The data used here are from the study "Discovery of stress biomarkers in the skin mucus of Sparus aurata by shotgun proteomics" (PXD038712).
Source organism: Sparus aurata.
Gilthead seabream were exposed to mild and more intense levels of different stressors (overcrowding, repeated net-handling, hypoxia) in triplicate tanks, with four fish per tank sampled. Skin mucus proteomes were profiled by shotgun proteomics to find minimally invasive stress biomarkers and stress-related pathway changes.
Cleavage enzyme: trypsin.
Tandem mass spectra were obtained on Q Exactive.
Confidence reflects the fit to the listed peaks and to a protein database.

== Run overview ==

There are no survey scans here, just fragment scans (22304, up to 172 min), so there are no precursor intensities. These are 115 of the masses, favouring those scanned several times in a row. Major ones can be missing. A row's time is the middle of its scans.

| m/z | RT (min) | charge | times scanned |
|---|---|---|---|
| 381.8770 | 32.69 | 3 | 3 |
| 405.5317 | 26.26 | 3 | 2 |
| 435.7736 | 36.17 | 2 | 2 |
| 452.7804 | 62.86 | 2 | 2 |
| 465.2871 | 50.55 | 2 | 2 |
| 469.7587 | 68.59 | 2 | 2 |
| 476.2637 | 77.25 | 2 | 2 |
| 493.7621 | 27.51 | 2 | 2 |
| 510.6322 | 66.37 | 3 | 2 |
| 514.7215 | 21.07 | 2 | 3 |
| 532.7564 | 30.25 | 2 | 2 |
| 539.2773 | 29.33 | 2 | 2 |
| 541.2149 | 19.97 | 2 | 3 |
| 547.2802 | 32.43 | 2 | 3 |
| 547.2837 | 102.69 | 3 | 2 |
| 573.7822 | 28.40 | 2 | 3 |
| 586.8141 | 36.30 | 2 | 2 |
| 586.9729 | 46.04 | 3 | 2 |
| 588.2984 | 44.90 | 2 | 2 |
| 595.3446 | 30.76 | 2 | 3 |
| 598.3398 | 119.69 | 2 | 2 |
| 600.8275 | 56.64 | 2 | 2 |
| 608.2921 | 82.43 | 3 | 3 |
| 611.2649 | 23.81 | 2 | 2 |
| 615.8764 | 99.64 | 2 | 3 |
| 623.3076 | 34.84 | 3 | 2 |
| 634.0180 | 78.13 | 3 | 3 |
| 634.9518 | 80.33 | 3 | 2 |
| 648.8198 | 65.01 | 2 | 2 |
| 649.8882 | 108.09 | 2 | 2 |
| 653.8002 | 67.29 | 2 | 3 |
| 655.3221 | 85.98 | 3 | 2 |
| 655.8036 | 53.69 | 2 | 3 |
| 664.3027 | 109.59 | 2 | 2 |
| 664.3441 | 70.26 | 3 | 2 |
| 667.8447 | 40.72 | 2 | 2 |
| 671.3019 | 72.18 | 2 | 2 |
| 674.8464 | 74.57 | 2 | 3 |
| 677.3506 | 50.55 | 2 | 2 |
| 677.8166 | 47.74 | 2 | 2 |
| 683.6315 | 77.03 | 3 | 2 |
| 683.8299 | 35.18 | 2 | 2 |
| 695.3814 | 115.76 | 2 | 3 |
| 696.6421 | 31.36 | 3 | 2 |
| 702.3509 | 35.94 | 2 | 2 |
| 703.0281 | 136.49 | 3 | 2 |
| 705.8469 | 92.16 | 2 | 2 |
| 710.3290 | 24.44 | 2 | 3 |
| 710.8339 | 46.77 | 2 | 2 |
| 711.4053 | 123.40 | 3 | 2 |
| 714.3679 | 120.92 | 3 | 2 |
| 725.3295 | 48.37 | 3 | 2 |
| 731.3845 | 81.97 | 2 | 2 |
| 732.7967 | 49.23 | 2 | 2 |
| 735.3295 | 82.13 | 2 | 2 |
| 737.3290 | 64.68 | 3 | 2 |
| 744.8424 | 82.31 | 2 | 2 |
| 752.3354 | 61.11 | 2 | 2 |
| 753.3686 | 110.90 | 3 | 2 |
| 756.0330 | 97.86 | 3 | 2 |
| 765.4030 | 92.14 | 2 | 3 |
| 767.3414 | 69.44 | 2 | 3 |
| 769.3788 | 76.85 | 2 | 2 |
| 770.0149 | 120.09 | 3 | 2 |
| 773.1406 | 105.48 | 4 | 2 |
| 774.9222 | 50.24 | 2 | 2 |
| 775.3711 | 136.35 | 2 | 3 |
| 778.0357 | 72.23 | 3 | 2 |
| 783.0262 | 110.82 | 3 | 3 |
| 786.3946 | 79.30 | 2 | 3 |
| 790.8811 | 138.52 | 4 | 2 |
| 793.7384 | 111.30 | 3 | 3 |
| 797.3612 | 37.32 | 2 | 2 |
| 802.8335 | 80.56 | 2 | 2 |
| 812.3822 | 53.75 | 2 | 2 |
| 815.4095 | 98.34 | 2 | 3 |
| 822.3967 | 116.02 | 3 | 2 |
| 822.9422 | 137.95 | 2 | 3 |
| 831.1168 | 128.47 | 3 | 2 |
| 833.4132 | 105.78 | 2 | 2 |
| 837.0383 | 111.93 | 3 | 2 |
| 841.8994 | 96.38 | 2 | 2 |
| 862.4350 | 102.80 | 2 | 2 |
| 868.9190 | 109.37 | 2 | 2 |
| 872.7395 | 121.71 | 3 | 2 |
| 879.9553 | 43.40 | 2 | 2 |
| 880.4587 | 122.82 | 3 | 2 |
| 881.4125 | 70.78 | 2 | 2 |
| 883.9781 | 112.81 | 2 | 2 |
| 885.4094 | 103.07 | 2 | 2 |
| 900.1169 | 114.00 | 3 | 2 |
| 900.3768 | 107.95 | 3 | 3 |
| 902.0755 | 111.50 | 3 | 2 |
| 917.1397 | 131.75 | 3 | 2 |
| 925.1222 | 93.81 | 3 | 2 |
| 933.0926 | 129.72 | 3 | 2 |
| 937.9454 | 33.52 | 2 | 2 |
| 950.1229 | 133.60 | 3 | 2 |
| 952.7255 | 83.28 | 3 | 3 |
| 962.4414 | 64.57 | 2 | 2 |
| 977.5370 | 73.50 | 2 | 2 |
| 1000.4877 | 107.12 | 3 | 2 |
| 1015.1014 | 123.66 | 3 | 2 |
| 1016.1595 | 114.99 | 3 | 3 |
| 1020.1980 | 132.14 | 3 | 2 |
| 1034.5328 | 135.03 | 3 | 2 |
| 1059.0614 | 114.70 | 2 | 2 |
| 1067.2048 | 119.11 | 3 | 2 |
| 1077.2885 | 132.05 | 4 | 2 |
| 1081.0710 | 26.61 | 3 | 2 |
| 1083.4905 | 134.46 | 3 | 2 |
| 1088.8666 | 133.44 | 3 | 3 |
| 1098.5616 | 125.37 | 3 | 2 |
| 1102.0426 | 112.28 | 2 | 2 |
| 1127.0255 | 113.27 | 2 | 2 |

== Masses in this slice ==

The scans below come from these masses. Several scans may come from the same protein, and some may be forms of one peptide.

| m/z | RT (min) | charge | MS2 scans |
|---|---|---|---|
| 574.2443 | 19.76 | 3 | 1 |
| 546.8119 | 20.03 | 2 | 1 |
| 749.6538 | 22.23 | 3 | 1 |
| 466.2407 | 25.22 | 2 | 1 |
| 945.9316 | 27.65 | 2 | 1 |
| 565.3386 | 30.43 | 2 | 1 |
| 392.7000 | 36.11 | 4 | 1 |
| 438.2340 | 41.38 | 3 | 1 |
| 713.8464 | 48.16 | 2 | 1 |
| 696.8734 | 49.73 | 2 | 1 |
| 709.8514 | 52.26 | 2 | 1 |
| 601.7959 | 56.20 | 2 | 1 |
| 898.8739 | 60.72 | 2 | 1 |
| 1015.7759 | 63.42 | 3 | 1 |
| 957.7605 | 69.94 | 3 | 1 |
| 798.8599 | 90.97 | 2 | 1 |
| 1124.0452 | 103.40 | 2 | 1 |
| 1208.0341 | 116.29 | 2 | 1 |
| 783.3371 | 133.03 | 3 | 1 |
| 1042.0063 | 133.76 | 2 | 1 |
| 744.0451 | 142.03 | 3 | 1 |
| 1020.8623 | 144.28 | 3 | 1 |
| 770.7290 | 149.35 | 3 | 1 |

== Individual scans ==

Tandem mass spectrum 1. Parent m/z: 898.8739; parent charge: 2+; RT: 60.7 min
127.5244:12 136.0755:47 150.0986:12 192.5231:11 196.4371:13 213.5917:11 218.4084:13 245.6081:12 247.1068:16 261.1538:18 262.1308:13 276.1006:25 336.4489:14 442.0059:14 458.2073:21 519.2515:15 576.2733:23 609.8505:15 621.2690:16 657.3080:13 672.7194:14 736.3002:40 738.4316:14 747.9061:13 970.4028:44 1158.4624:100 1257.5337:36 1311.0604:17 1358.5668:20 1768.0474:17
Proposed peptides:
#1 SGMYTVGMAYC(cam)GSGNNK (near certain)
Marked peaks: 136.0755 immonium Y; 261.1538 y2; 276.1006 b3; 519.2515 y5; 576.2733 y6; 621.2690 b6-H2O; 736.3002 y7; 970.4028 y9; 1158.4624 y11; 1257.5337 y12; 1358.5668 y13

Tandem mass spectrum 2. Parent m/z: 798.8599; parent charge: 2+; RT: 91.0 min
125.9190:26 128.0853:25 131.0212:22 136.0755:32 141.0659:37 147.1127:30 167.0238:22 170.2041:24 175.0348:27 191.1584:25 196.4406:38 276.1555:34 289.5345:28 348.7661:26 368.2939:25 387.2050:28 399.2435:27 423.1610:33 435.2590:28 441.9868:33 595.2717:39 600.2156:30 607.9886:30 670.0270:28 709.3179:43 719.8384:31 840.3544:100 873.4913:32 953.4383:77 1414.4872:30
Proposed peptides:
#1 ANANC(cam)LLMNFGDEK (very likely)
Marked peaks: 147.1127 y1; 276.1555 y2; 387.2050 int. C(cam)LL; 595.2717 y5; 709.3179 y6; 840.3544 y7; 953.4383 y8

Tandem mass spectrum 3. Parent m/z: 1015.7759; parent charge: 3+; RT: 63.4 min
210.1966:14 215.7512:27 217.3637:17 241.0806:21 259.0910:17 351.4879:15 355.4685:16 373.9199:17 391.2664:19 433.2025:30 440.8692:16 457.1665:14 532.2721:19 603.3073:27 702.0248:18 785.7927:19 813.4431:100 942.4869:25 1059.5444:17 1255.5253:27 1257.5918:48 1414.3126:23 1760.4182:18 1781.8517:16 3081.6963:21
Proposed peptides:
#1 QLQEEEEKEEEEEEGEEEPLAVEER (very likely)
Marked peaks: 241.0806 int. EE-H2O; 259.0910 int. EE; 433.2025 y3; 532.2721 y4; 603.3073 y5; 813.4431 y7; 942.4869 y8; 1255.5253 b10-NH3; 1257.5918 y11

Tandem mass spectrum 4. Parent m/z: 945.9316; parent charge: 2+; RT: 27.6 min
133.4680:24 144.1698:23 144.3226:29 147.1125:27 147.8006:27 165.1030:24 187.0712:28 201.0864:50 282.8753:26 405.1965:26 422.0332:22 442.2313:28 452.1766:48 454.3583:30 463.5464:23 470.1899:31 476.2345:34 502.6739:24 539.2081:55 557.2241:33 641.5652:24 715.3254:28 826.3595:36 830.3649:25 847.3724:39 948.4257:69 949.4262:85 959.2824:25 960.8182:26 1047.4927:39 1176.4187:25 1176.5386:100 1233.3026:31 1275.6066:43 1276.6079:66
Proposed peptides:
#1 EAEGTQVEVTNEQAEEK (near certain)
Marked peaks: 147.1125 y1; 187.0712 int. EG; 201.0864 b2; 405.1965 y3; 470.1899 b5-H2O; 476.2345 y4; 715.3254 b7; 826.3595 b8-H2O; 847.3724 y7; 948.4257 y8; 1047.4927 y9; 1176.5386 y10; 1275.6066 y11; 1276.6079 y11 13C

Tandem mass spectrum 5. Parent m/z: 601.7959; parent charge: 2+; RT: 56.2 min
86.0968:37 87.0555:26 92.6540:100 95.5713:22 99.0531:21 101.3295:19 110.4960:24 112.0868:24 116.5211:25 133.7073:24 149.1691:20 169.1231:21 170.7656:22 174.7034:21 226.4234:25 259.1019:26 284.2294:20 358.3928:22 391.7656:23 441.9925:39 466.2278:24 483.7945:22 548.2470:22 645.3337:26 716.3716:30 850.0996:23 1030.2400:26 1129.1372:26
Proposed peptides:
#1 GSNLDAPEPFR (very likely)
Marked peaks: 86.0968 immonium L/I; 87.0555 immonium N; 112.0868 immonium R-NH3; 259.1019 b3; 645.3337 y5; 716.3716 y6

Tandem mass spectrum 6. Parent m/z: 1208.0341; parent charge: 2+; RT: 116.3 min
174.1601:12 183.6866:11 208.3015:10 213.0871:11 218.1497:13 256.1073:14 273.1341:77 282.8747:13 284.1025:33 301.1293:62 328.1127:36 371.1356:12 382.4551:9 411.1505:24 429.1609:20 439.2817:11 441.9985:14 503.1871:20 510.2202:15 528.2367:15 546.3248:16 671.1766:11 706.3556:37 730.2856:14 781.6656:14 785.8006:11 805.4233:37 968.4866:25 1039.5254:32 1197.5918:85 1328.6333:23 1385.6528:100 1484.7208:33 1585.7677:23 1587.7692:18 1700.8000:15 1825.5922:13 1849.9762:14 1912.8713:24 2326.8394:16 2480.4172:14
Proposed peptides:
#1 NWSDPDDTVGMGTAYVC(cam)SQIAK (near certain)
Marked peaks: 213.0871 int. DP; 218.1497 y2; 273.1341 a2; 284.1025 b2-NH3; 301.1293 b2; 328.1127 int. DPD; 371.1356 b3-NH3; 429.1609 int. PDDT; 503.1871 b4; 546.3248 y5; 706.3556 y6; 805.4233 y7; 968.4866 y8; 1039.5254 y9; 1197.5918 y11; 1328.6333 y12; 1385.6528 y13; 1484.7208 y14; 1585.7677 y15; 1700.8000 y16; 1912.8713 y18

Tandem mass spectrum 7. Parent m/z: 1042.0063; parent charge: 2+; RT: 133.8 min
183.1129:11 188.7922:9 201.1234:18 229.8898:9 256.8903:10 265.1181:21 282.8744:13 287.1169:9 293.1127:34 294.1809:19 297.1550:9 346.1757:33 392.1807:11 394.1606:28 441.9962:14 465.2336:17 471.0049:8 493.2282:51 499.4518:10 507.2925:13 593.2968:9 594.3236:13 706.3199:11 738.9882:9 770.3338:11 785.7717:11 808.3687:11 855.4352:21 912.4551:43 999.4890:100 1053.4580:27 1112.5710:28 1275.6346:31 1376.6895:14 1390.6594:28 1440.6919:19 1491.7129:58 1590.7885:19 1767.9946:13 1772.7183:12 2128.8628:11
Proposed peptides:
#1 VTYEVTDYISGGGFSNVFK (near certain)
Marked peaks: 183.1129 b2-H2O; 201.1234 b2; 265.1181 int. TY; 293.1127 int. YE; 294.1809 y2; 346.1757 b3-H2O; 392.1807 int. YEV; 394.1606 int. TYE; 465.2336 a4; 493.2282 b4; 507.2925 y4; 594.3236 y5; 808.3687 b7; 855.4352 y8; 912.4551 y9; 999.4890 y10; 1112.5710 y11; 1275.6346 y12; 1390.6594 y13; 1491.7129 y14; 1590.7885 y15

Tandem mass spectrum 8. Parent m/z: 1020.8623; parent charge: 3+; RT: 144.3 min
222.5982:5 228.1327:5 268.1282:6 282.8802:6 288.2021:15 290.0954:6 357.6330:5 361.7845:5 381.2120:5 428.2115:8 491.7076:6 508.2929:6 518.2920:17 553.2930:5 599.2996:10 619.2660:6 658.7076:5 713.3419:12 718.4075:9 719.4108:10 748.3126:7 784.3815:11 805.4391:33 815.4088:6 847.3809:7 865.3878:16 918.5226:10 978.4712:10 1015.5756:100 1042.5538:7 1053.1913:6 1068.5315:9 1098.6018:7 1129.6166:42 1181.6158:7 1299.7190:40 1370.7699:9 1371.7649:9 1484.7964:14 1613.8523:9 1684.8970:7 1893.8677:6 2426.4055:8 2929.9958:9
Proposed peptides:
#1 AYSDSLEVIPSTLAENAGLNPISTVTELR (near certain)
Marked peaks: 228.1327 int. LN; 288.2021 y2; 290.0954 int. SDS; 428.2115 int. LAEN; 508.2929 y9^2; 518.2920 y4; 599.2996 int. PSTLAE; 619.2660 b6-H2O; 718.4075 y6; 748.3126 b7-H2O; 805.4391 y7; 847.3809 b8-H2O; 865.3878 b8; 918.5226 y8; 978.4712 b9; 1015.5756 y9; 1098.6018 y21^2; 1129.6166 y10; 1299.7190 y12; 1370.7699 y13; 1371.7649 y13 13C; 1484.7964 y14; 1613.8523 y15; 1684.8970 y16

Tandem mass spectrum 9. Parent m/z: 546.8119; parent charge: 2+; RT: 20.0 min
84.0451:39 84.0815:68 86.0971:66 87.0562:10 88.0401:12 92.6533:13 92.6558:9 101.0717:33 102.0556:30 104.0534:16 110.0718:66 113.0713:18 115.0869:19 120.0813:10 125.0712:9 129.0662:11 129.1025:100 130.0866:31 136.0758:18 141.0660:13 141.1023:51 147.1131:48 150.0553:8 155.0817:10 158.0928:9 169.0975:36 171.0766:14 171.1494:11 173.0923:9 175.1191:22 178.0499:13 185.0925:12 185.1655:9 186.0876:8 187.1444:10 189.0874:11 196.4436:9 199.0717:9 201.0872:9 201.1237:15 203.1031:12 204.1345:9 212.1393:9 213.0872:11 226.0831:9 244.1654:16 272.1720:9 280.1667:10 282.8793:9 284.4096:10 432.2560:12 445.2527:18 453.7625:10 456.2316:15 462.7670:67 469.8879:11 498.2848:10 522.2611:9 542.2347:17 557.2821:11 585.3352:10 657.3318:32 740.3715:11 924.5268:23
Proposed peptides: unidentified

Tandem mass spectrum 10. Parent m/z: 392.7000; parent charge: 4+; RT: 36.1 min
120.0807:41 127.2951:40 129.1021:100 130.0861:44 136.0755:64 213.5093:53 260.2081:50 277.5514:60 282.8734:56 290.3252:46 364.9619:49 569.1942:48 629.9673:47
Proposed peptides:
#1 KKEFEATIEGMER (toss-up)
Marked peaks: 120.0807 immonium F; 129.1021 b2^2

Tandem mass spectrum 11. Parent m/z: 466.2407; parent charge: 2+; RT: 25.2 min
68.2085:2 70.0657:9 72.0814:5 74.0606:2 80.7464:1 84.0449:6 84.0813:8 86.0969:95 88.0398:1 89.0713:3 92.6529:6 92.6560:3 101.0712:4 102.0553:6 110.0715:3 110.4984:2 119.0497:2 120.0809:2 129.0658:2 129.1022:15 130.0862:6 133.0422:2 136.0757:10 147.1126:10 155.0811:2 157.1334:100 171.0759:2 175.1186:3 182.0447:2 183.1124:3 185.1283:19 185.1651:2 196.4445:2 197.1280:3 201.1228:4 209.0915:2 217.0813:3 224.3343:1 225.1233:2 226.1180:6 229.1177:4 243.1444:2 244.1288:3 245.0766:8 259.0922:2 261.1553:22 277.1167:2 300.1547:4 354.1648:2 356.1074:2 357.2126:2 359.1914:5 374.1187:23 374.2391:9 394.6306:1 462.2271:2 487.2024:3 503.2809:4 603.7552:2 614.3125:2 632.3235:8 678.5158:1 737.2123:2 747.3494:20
Proposed peptides:
#1 ALDEEINK (near certain)
Marked peaks: 84.0449 immonium E-H2O; 84.0813 immonium K-NH3; 86.0969 immonium L/I; 88.0398 immonium D; 102.0553 immonium E; 129.1022 y1-H2O; 130.0862 y1-NH3; 147.1126 y1; 157.1334 a2; 185.1283 b2; 201.1228 int. LD-CO; 217.0813 int. DE-CO; 229.1177 int. LD; 243.1444 y2-H2O; 244.1288 y2-NH3; 245.0766 int. DE; 259.0922 int. EE; 261.1553 y2; 300.1547 b3; 356.1074 int. DEE-H2O; 357.2126 y3-NH3; 374.1187 int. DEE; 374.2391 y3; 487.2024 int. LDEE; 503.2809 y4; 614.3125 y5-H2O; 632.3235 y5; 747.3494 y6

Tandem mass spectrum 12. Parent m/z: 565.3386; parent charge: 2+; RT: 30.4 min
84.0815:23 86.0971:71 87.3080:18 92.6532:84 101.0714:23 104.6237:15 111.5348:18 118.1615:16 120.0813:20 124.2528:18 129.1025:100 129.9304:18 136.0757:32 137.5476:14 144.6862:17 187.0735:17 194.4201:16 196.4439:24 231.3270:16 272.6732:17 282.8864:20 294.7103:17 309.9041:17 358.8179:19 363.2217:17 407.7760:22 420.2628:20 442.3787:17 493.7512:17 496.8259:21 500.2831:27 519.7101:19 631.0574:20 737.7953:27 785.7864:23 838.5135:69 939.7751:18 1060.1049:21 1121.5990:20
Proposed peptides:
#1 KYKPLDLRP (toss-up)
Marked peaks: 84.0815 immonium K-NH3; 86.0971 immonium L/I; 136.0757 immonium Y; 420.2628 b3; 500.2831 y4; 838.5135 y7

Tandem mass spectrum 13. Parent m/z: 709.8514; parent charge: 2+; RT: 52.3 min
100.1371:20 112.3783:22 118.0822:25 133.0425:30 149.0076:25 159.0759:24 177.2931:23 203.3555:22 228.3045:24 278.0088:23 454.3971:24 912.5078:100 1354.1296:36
Proposed peptides:
#1 ASSTC(cam)PINLDNVK (toss-up)
Marked peaks: 133.0425 immonium C(cam); 159.0759 b2; 912.5078 y8

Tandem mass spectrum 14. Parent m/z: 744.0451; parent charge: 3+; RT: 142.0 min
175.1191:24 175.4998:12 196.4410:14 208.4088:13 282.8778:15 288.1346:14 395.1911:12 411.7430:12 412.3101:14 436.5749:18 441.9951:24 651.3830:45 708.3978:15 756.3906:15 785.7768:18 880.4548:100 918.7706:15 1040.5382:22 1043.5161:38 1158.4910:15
Proposed peptides:
#1 VPVDPSLFGQFYGGDSYIIR (very likely)
Marked peaks: 175.1191 y1; 651.3830 y5; 708.3978 b7; 880.4548 y8; 1040.5382 b10; 1043.5161 y9

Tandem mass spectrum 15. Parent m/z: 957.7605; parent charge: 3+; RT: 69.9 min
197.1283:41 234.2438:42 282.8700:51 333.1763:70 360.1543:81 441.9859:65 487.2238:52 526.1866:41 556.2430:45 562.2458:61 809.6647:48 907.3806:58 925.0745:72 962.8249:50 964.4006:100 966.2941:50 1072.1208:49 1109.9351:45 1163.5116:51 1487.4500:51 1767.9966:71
Proposed peptides:
#1 VPFDASTLHQSDAMAAQHGMVDGGDGEK (toss-up)
Marked peaks: 197.1283 b2; 333.1763 y3; 360.1543 int. PFD; 562.2458 y6; 907.3806 y9; 964.4006 y10

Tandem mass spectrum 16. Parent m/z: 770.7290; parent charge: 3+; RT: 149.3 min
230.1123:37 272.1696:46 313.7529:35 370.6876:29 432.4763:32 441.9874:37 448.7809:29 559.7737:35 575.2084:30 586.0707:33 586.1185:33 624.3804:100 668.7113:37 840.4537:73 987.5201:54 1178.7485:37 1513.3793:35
Proposed peptides:
#1 NGFMNLALPFFAFSEPIAAPR (toss-up)
Marked peaks: 272.1696 y2; 624.3804 y6; 840.4537 y8; 987.5201 y9

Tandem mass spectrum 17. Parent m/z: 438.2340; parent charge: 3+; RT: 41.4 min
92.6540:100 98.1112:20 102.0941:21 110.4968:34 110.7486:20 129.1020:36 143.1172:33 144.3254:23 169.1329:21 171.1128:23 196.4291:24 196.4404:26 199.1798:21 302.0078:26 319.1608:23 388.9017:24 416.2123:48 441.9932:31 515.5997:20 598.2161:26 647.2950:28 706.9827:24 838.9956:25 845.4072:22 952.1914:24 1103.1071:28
Proposed peptides:
#1 VATPVDWKPGDK (very likely)
Marked peaks: 129.1020 y1-H2O; 143.1172 a2; 171.1128 b2; 319.1608 y3; 416.2123 y4; 845.4072 y7

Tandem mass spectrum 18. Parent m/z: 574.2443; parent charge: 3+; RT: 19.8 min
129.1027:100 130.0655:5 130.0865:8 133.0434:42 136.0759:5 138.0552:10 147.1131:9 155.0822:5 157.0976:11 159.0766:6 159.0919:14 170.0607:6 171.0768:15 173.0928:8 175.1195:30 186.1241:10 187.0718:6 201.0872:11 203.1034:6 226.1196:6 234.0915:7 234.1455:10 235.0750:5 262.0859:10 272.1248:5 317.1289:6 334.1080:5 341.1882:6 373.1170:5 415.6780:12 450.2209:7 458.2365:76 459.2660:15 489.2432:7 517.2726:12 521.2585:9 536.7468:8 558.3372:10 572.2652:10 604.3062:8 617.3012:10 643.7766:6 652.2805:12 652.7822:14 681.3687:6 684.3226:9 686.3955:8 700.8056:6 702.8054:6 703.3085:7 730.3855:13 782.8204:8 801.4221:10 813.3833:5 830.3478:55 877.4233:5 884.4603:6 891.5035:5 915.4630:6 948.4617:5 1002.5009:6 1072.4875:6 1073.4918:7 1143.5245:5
Proposed peptides:
#1 GVC(cam)TC(cam)AGGKPC(cam)DPADR (near certain)
Marked peaks: 129.1027 a2; 133.0434 immonium C(cam); 157.0976 b2; 159.0766 int. AD-CO; 175.1195 y1; 186.1241 int. GK; 187.0718 int. AD; 234.0915 int. C(cam)T-CO; 262.0859 int. C(cam)T; 317.1289 b3; 373.1170 int. PC(cam)D; 415.6780 y7^2; 458.2365 y4; 536.7468 y10^2; 572.2652 y11^2; 652.2805 y12^2; 652.7822 y12^2 13C; 702.8054 y13^2; 703.3085 y13^2 13C; 782.8204 y14^2; 830.3478 y7; 1072.4875 y10; 1073.4918 y10 13C; 1143.5245 y11

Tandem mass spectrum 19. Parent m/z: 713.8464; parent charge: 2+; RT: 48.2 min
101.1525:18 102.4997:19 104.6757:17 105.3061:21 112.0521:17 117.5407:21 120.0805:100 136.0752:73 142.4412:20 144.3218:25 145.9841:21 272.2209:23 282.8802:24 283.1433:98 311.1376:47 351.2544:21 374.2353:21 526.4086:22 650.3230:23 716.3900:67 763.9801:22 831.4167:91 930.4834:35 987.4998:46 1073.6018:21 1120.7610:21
Proposed peptides:
#1 FYEGVN(deam)GPSTQVK (near certain)
Marked peaks: 120.0805 immonium F; 136.0752 immonium Y; 283.1433 a2; 311.1376 b2; 374.2353 y3; 716.3900 y7; 831.4167 y8; 930.4834 y9; 987.4998 y10

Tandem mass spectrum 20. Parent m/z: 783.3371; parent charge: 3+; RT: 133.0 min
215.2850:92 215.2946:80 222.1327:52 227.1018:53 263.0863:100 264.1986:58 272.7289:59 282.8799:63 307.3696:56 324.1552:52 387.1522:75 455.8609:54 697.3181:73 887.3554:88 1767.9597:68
Proposed peptides:
#1 IEEEEQEPEPPEPFEYIDE (toss-up)
Marked peaks: 263.0863 y2; 887.3554 b7

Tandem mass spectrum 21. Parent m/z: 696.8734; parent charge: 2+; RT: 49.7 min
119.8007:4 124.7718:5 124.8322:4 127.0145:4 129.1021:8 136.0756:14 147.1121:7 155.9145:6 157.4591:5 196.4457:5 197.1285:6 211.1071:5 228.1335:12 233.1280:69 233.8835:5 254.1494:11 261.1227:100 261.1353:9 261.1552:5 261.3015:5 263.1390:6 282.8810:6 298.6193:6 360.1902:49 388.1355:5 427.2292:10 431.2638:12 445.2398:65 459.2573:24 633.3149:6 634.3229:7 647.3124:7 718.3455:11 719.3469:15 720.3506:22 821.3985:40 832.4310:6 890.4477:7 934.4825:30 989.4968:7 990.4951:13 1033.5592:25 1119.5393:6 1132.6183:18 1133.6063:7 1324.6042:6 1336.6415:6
Proposed peptides:
#1 PYVVLTSSTPSGGK (very likely)
Marked peaks: 129.1021 y1-H2O; 136.0756 immonium Y; 147.1121 y1; 233.1280 a2; 261.1227 b2; 261.1552 y3; 263.1390 int. YV; 360.1902 b3; 427.2292 y5-H2O; 431.2638 a4; 445.2398 y5; 459.2573 b4; 633.3149 y7; 720.3506 y8; 821.3985 y9; 934.4825 y10; 1033.5592 y11; 1132.6183 y12

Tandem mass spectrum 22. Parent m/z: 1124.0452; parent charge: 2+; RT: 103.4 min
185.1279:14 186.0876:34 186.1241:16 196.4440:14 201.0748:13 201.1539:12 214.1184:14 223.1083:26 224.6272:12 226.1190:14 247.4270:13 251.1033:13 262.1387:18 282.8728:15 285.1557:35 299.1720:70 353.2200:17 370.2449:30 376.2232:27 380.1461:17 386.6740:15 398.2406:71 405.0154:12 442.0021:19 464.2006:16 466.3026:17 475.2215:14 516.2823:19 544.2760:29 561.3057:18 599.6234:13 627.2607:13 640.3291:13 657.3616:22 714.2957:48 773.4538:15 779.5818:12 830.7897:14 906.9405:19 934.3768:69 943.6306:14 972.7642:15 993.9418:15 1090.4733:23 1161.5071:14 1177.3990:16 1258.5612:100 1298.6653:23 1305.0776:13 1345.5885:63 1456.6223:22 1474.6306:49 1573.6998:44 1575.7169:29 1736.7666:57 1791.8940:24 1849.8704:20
Proposed peptides:
#1 IANVLYVESPAGVGYSYSDDK (near certain)
Marked peaks: 185.1279 b2; 186.0876 int. AN; 186.1241 int. NV-CO; 214.1184 int. NV; 223.1083 int. YS-CO; 226.1190 int. PAG; 251.1033 int. YS; 262.1387 y2; 285.1557 int. ANV; 299.1720 b3; 370.2449 a4; 376.2232 int. VLY; 398.2406 b4; 464.2006 y4; 627.2607 y5; 657.3616 b6-NH3; 714.2957 y6; 773.4538 b7; 934.3768 y8; 1090.4733 y10; 1161.5071 y11; 1258.5612 y12; 1345.5885 y13; 1456.6223 y14-H2O; 1474.6306 y14; 1573.6998 y15; 1736.7666 y16; 1849.8704 y17

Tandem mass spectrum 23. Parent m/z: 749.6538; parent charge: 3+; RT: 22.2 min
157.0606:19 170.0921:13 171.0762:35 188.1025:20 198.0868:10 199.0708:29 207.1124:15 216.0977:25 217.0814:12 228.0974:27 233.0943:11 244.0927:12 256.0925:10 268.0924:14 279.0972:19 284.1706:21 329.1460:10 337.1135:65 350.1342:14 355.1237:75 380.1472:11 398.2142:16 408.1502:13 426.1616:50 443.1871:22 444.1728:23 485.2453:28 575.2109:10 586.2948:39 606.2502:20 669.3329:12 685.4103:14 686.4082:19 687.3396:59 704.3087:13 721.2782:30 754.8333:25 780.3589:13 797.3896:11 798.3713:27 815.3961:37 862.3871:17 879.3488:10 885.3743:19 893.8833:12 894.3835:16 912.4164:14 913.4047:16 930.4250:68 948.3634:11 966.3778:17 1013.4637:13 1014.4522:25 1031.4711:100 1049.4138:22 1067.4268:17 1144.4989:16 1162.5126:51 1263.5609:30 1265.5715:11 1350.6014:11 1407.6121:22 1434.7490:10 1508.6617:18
Proposed peptides:
#1 QSSSAYDTGSTMTDQTTSNHK (near certain)
Marked peaks: 188.1025 a2; 198.0868 b2-H2O; 199.0708 b2-NH3; 216.0977 b2; 217.0814 int. DT; 233.0943 int. TM; 244.0927 int. DQ; 279.0972 int. YD; 284.1706 y2; 350.1342 int. AYD; 380.1472 int. YDT; 398.2142 y3; 443.1871 b5-H2O; 444.1728 b5-NH3; 485.2453 y4; 586.2948 y5; 606.2502 b6-H2O; 669.3329 y6-H2O; 687.3396 y6; 704.3087 y13^2; 721.2782 b7-H2O; 754.8333 y14^2; 797.3896 y7-H2O; 798.3713 y7-NH3; 815.3961 y7; 879.3488 b9-H2O; 893.8833 y16^2; 894.3835 y16^2 13C; 912.4164 y8-H2O; 913.4047 y8-NH3; 930.4250 y8; 966.3778 b10-H2O; 1013.4637 y9-H2O; 1014.4522 y9-NH3; 1031.4711 y9; 1067.4268 b11-H2O; 1144.4989 y10-H2O; 1162.5126 y10; 1263.5609 y11; 1350.6014 y12; 1407.6121 y13; 1508.6617 y14

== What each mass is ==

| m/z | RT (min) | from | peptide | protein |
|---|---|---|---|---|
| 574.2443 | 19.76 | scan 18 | GVC(cam)TC(cam)AGGKPC(cam)DPADR | DNMT1 |
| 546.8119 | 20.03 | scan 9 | unknown | - |
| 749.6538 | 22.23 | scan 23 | QSSSAYDTGSTMTDQTTSNHK | fam83hb |
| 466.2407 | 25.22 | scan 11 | ALDEEINK | GFPT1 |
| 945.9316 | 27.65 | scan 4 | EAEGTQVEVTNEQAEEK | Trichohyalin-like (A0A671TIU8) |
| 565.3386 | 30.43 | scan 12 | KYKPLDLRP (uncertain) | RPL35, if the peptide is right |
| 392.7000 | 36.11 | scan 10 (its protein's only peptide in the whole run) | KKEFEATIEGMER (uncertain) | AIG1-type G domain-containing protein (A0A671XDB7), if the peptide is right (rests on one peptide) |
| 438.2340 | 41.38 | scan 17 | VATPVDWKPGDK | prdx6 |
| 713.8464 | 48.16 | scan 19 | FYEGVN(deam)GPSTQVK | a variant or close relative of eef1da |
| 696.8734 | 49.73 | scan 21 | PYVVLTSSTPSGGK | - |
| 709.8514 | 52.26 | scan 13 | ASSTC(cam)PINLDNVK (uncertain) | ACADSB, if the peptide is right |
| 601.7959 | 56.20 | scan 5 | GSNLDAPEPFR | DNMT1 |
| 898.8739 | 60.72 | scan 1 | SGMYTVGMAYC(cam)GSGNNK | PSMD1 |
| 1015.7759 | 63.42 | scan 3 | QLQEEEEKEEEEEEGEEEPLAVEER | Trichohyalin-like (A0A671TIU8) |
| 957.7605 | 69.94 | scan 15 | VPFDASTLHQSDAMAAQHGMVDGGDGEK (uncertain) | GSN, if the peptide is right |
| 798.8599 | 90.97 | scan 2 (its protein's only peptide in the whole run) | ANANC(cam)LLMNFGDEK | Galactose-specific lectin nattectin-like (A0A671TNX0) (rests on one peptide) |
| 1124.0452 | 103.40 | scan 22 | IANVLYVESPAGVGYSYSDDK | si:ch211-122f10.4 |
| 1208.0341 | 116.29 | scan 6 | NWSDPDDTVGMGTAYVC(cam)SQIAK | GSN |
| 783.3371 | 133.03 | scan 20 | IEEEEQEPEPPEPFEYIDE (uncertain) | PSMD1, if the peptide is right |
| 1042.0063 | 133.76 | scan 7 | VTYEVTDYISGGGFSNVFK | TPP1 |
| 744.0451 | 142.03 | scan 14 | VPVDPSLFGQFYGGDSYIIR | GSN |
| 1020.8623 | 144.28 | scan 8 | AYSDSLEVIPSTLAENAGLNPISTVTELR | CCT4 |
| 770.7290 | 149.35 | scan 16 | NGFMNLALPFFAFSEPIAAPR (uncertain) | uba1, if the peptide is right |

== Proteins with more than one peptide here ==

- Scans 3 and 4: 2 peptides of Trichohyalin-like (LOC115580185, A0A671TIU8). These scans cover residues 488-504 and 1263-1287 of its 2747 residues.
- Scans 5 and 18: 2 peptides of DNA (cytosine-5)-methyltransferase (DNMT1, A0A671WWL9). These scans cover residues 867-877 and 1365-1380 of its 1538 residues.
- Scans 6 and 14: 2 peptides of Gelsolin (GSN, A0A671U3D8). These scans cover residues 400-421 and 463-482 of its 784 residues. Scan 15 may belong here too.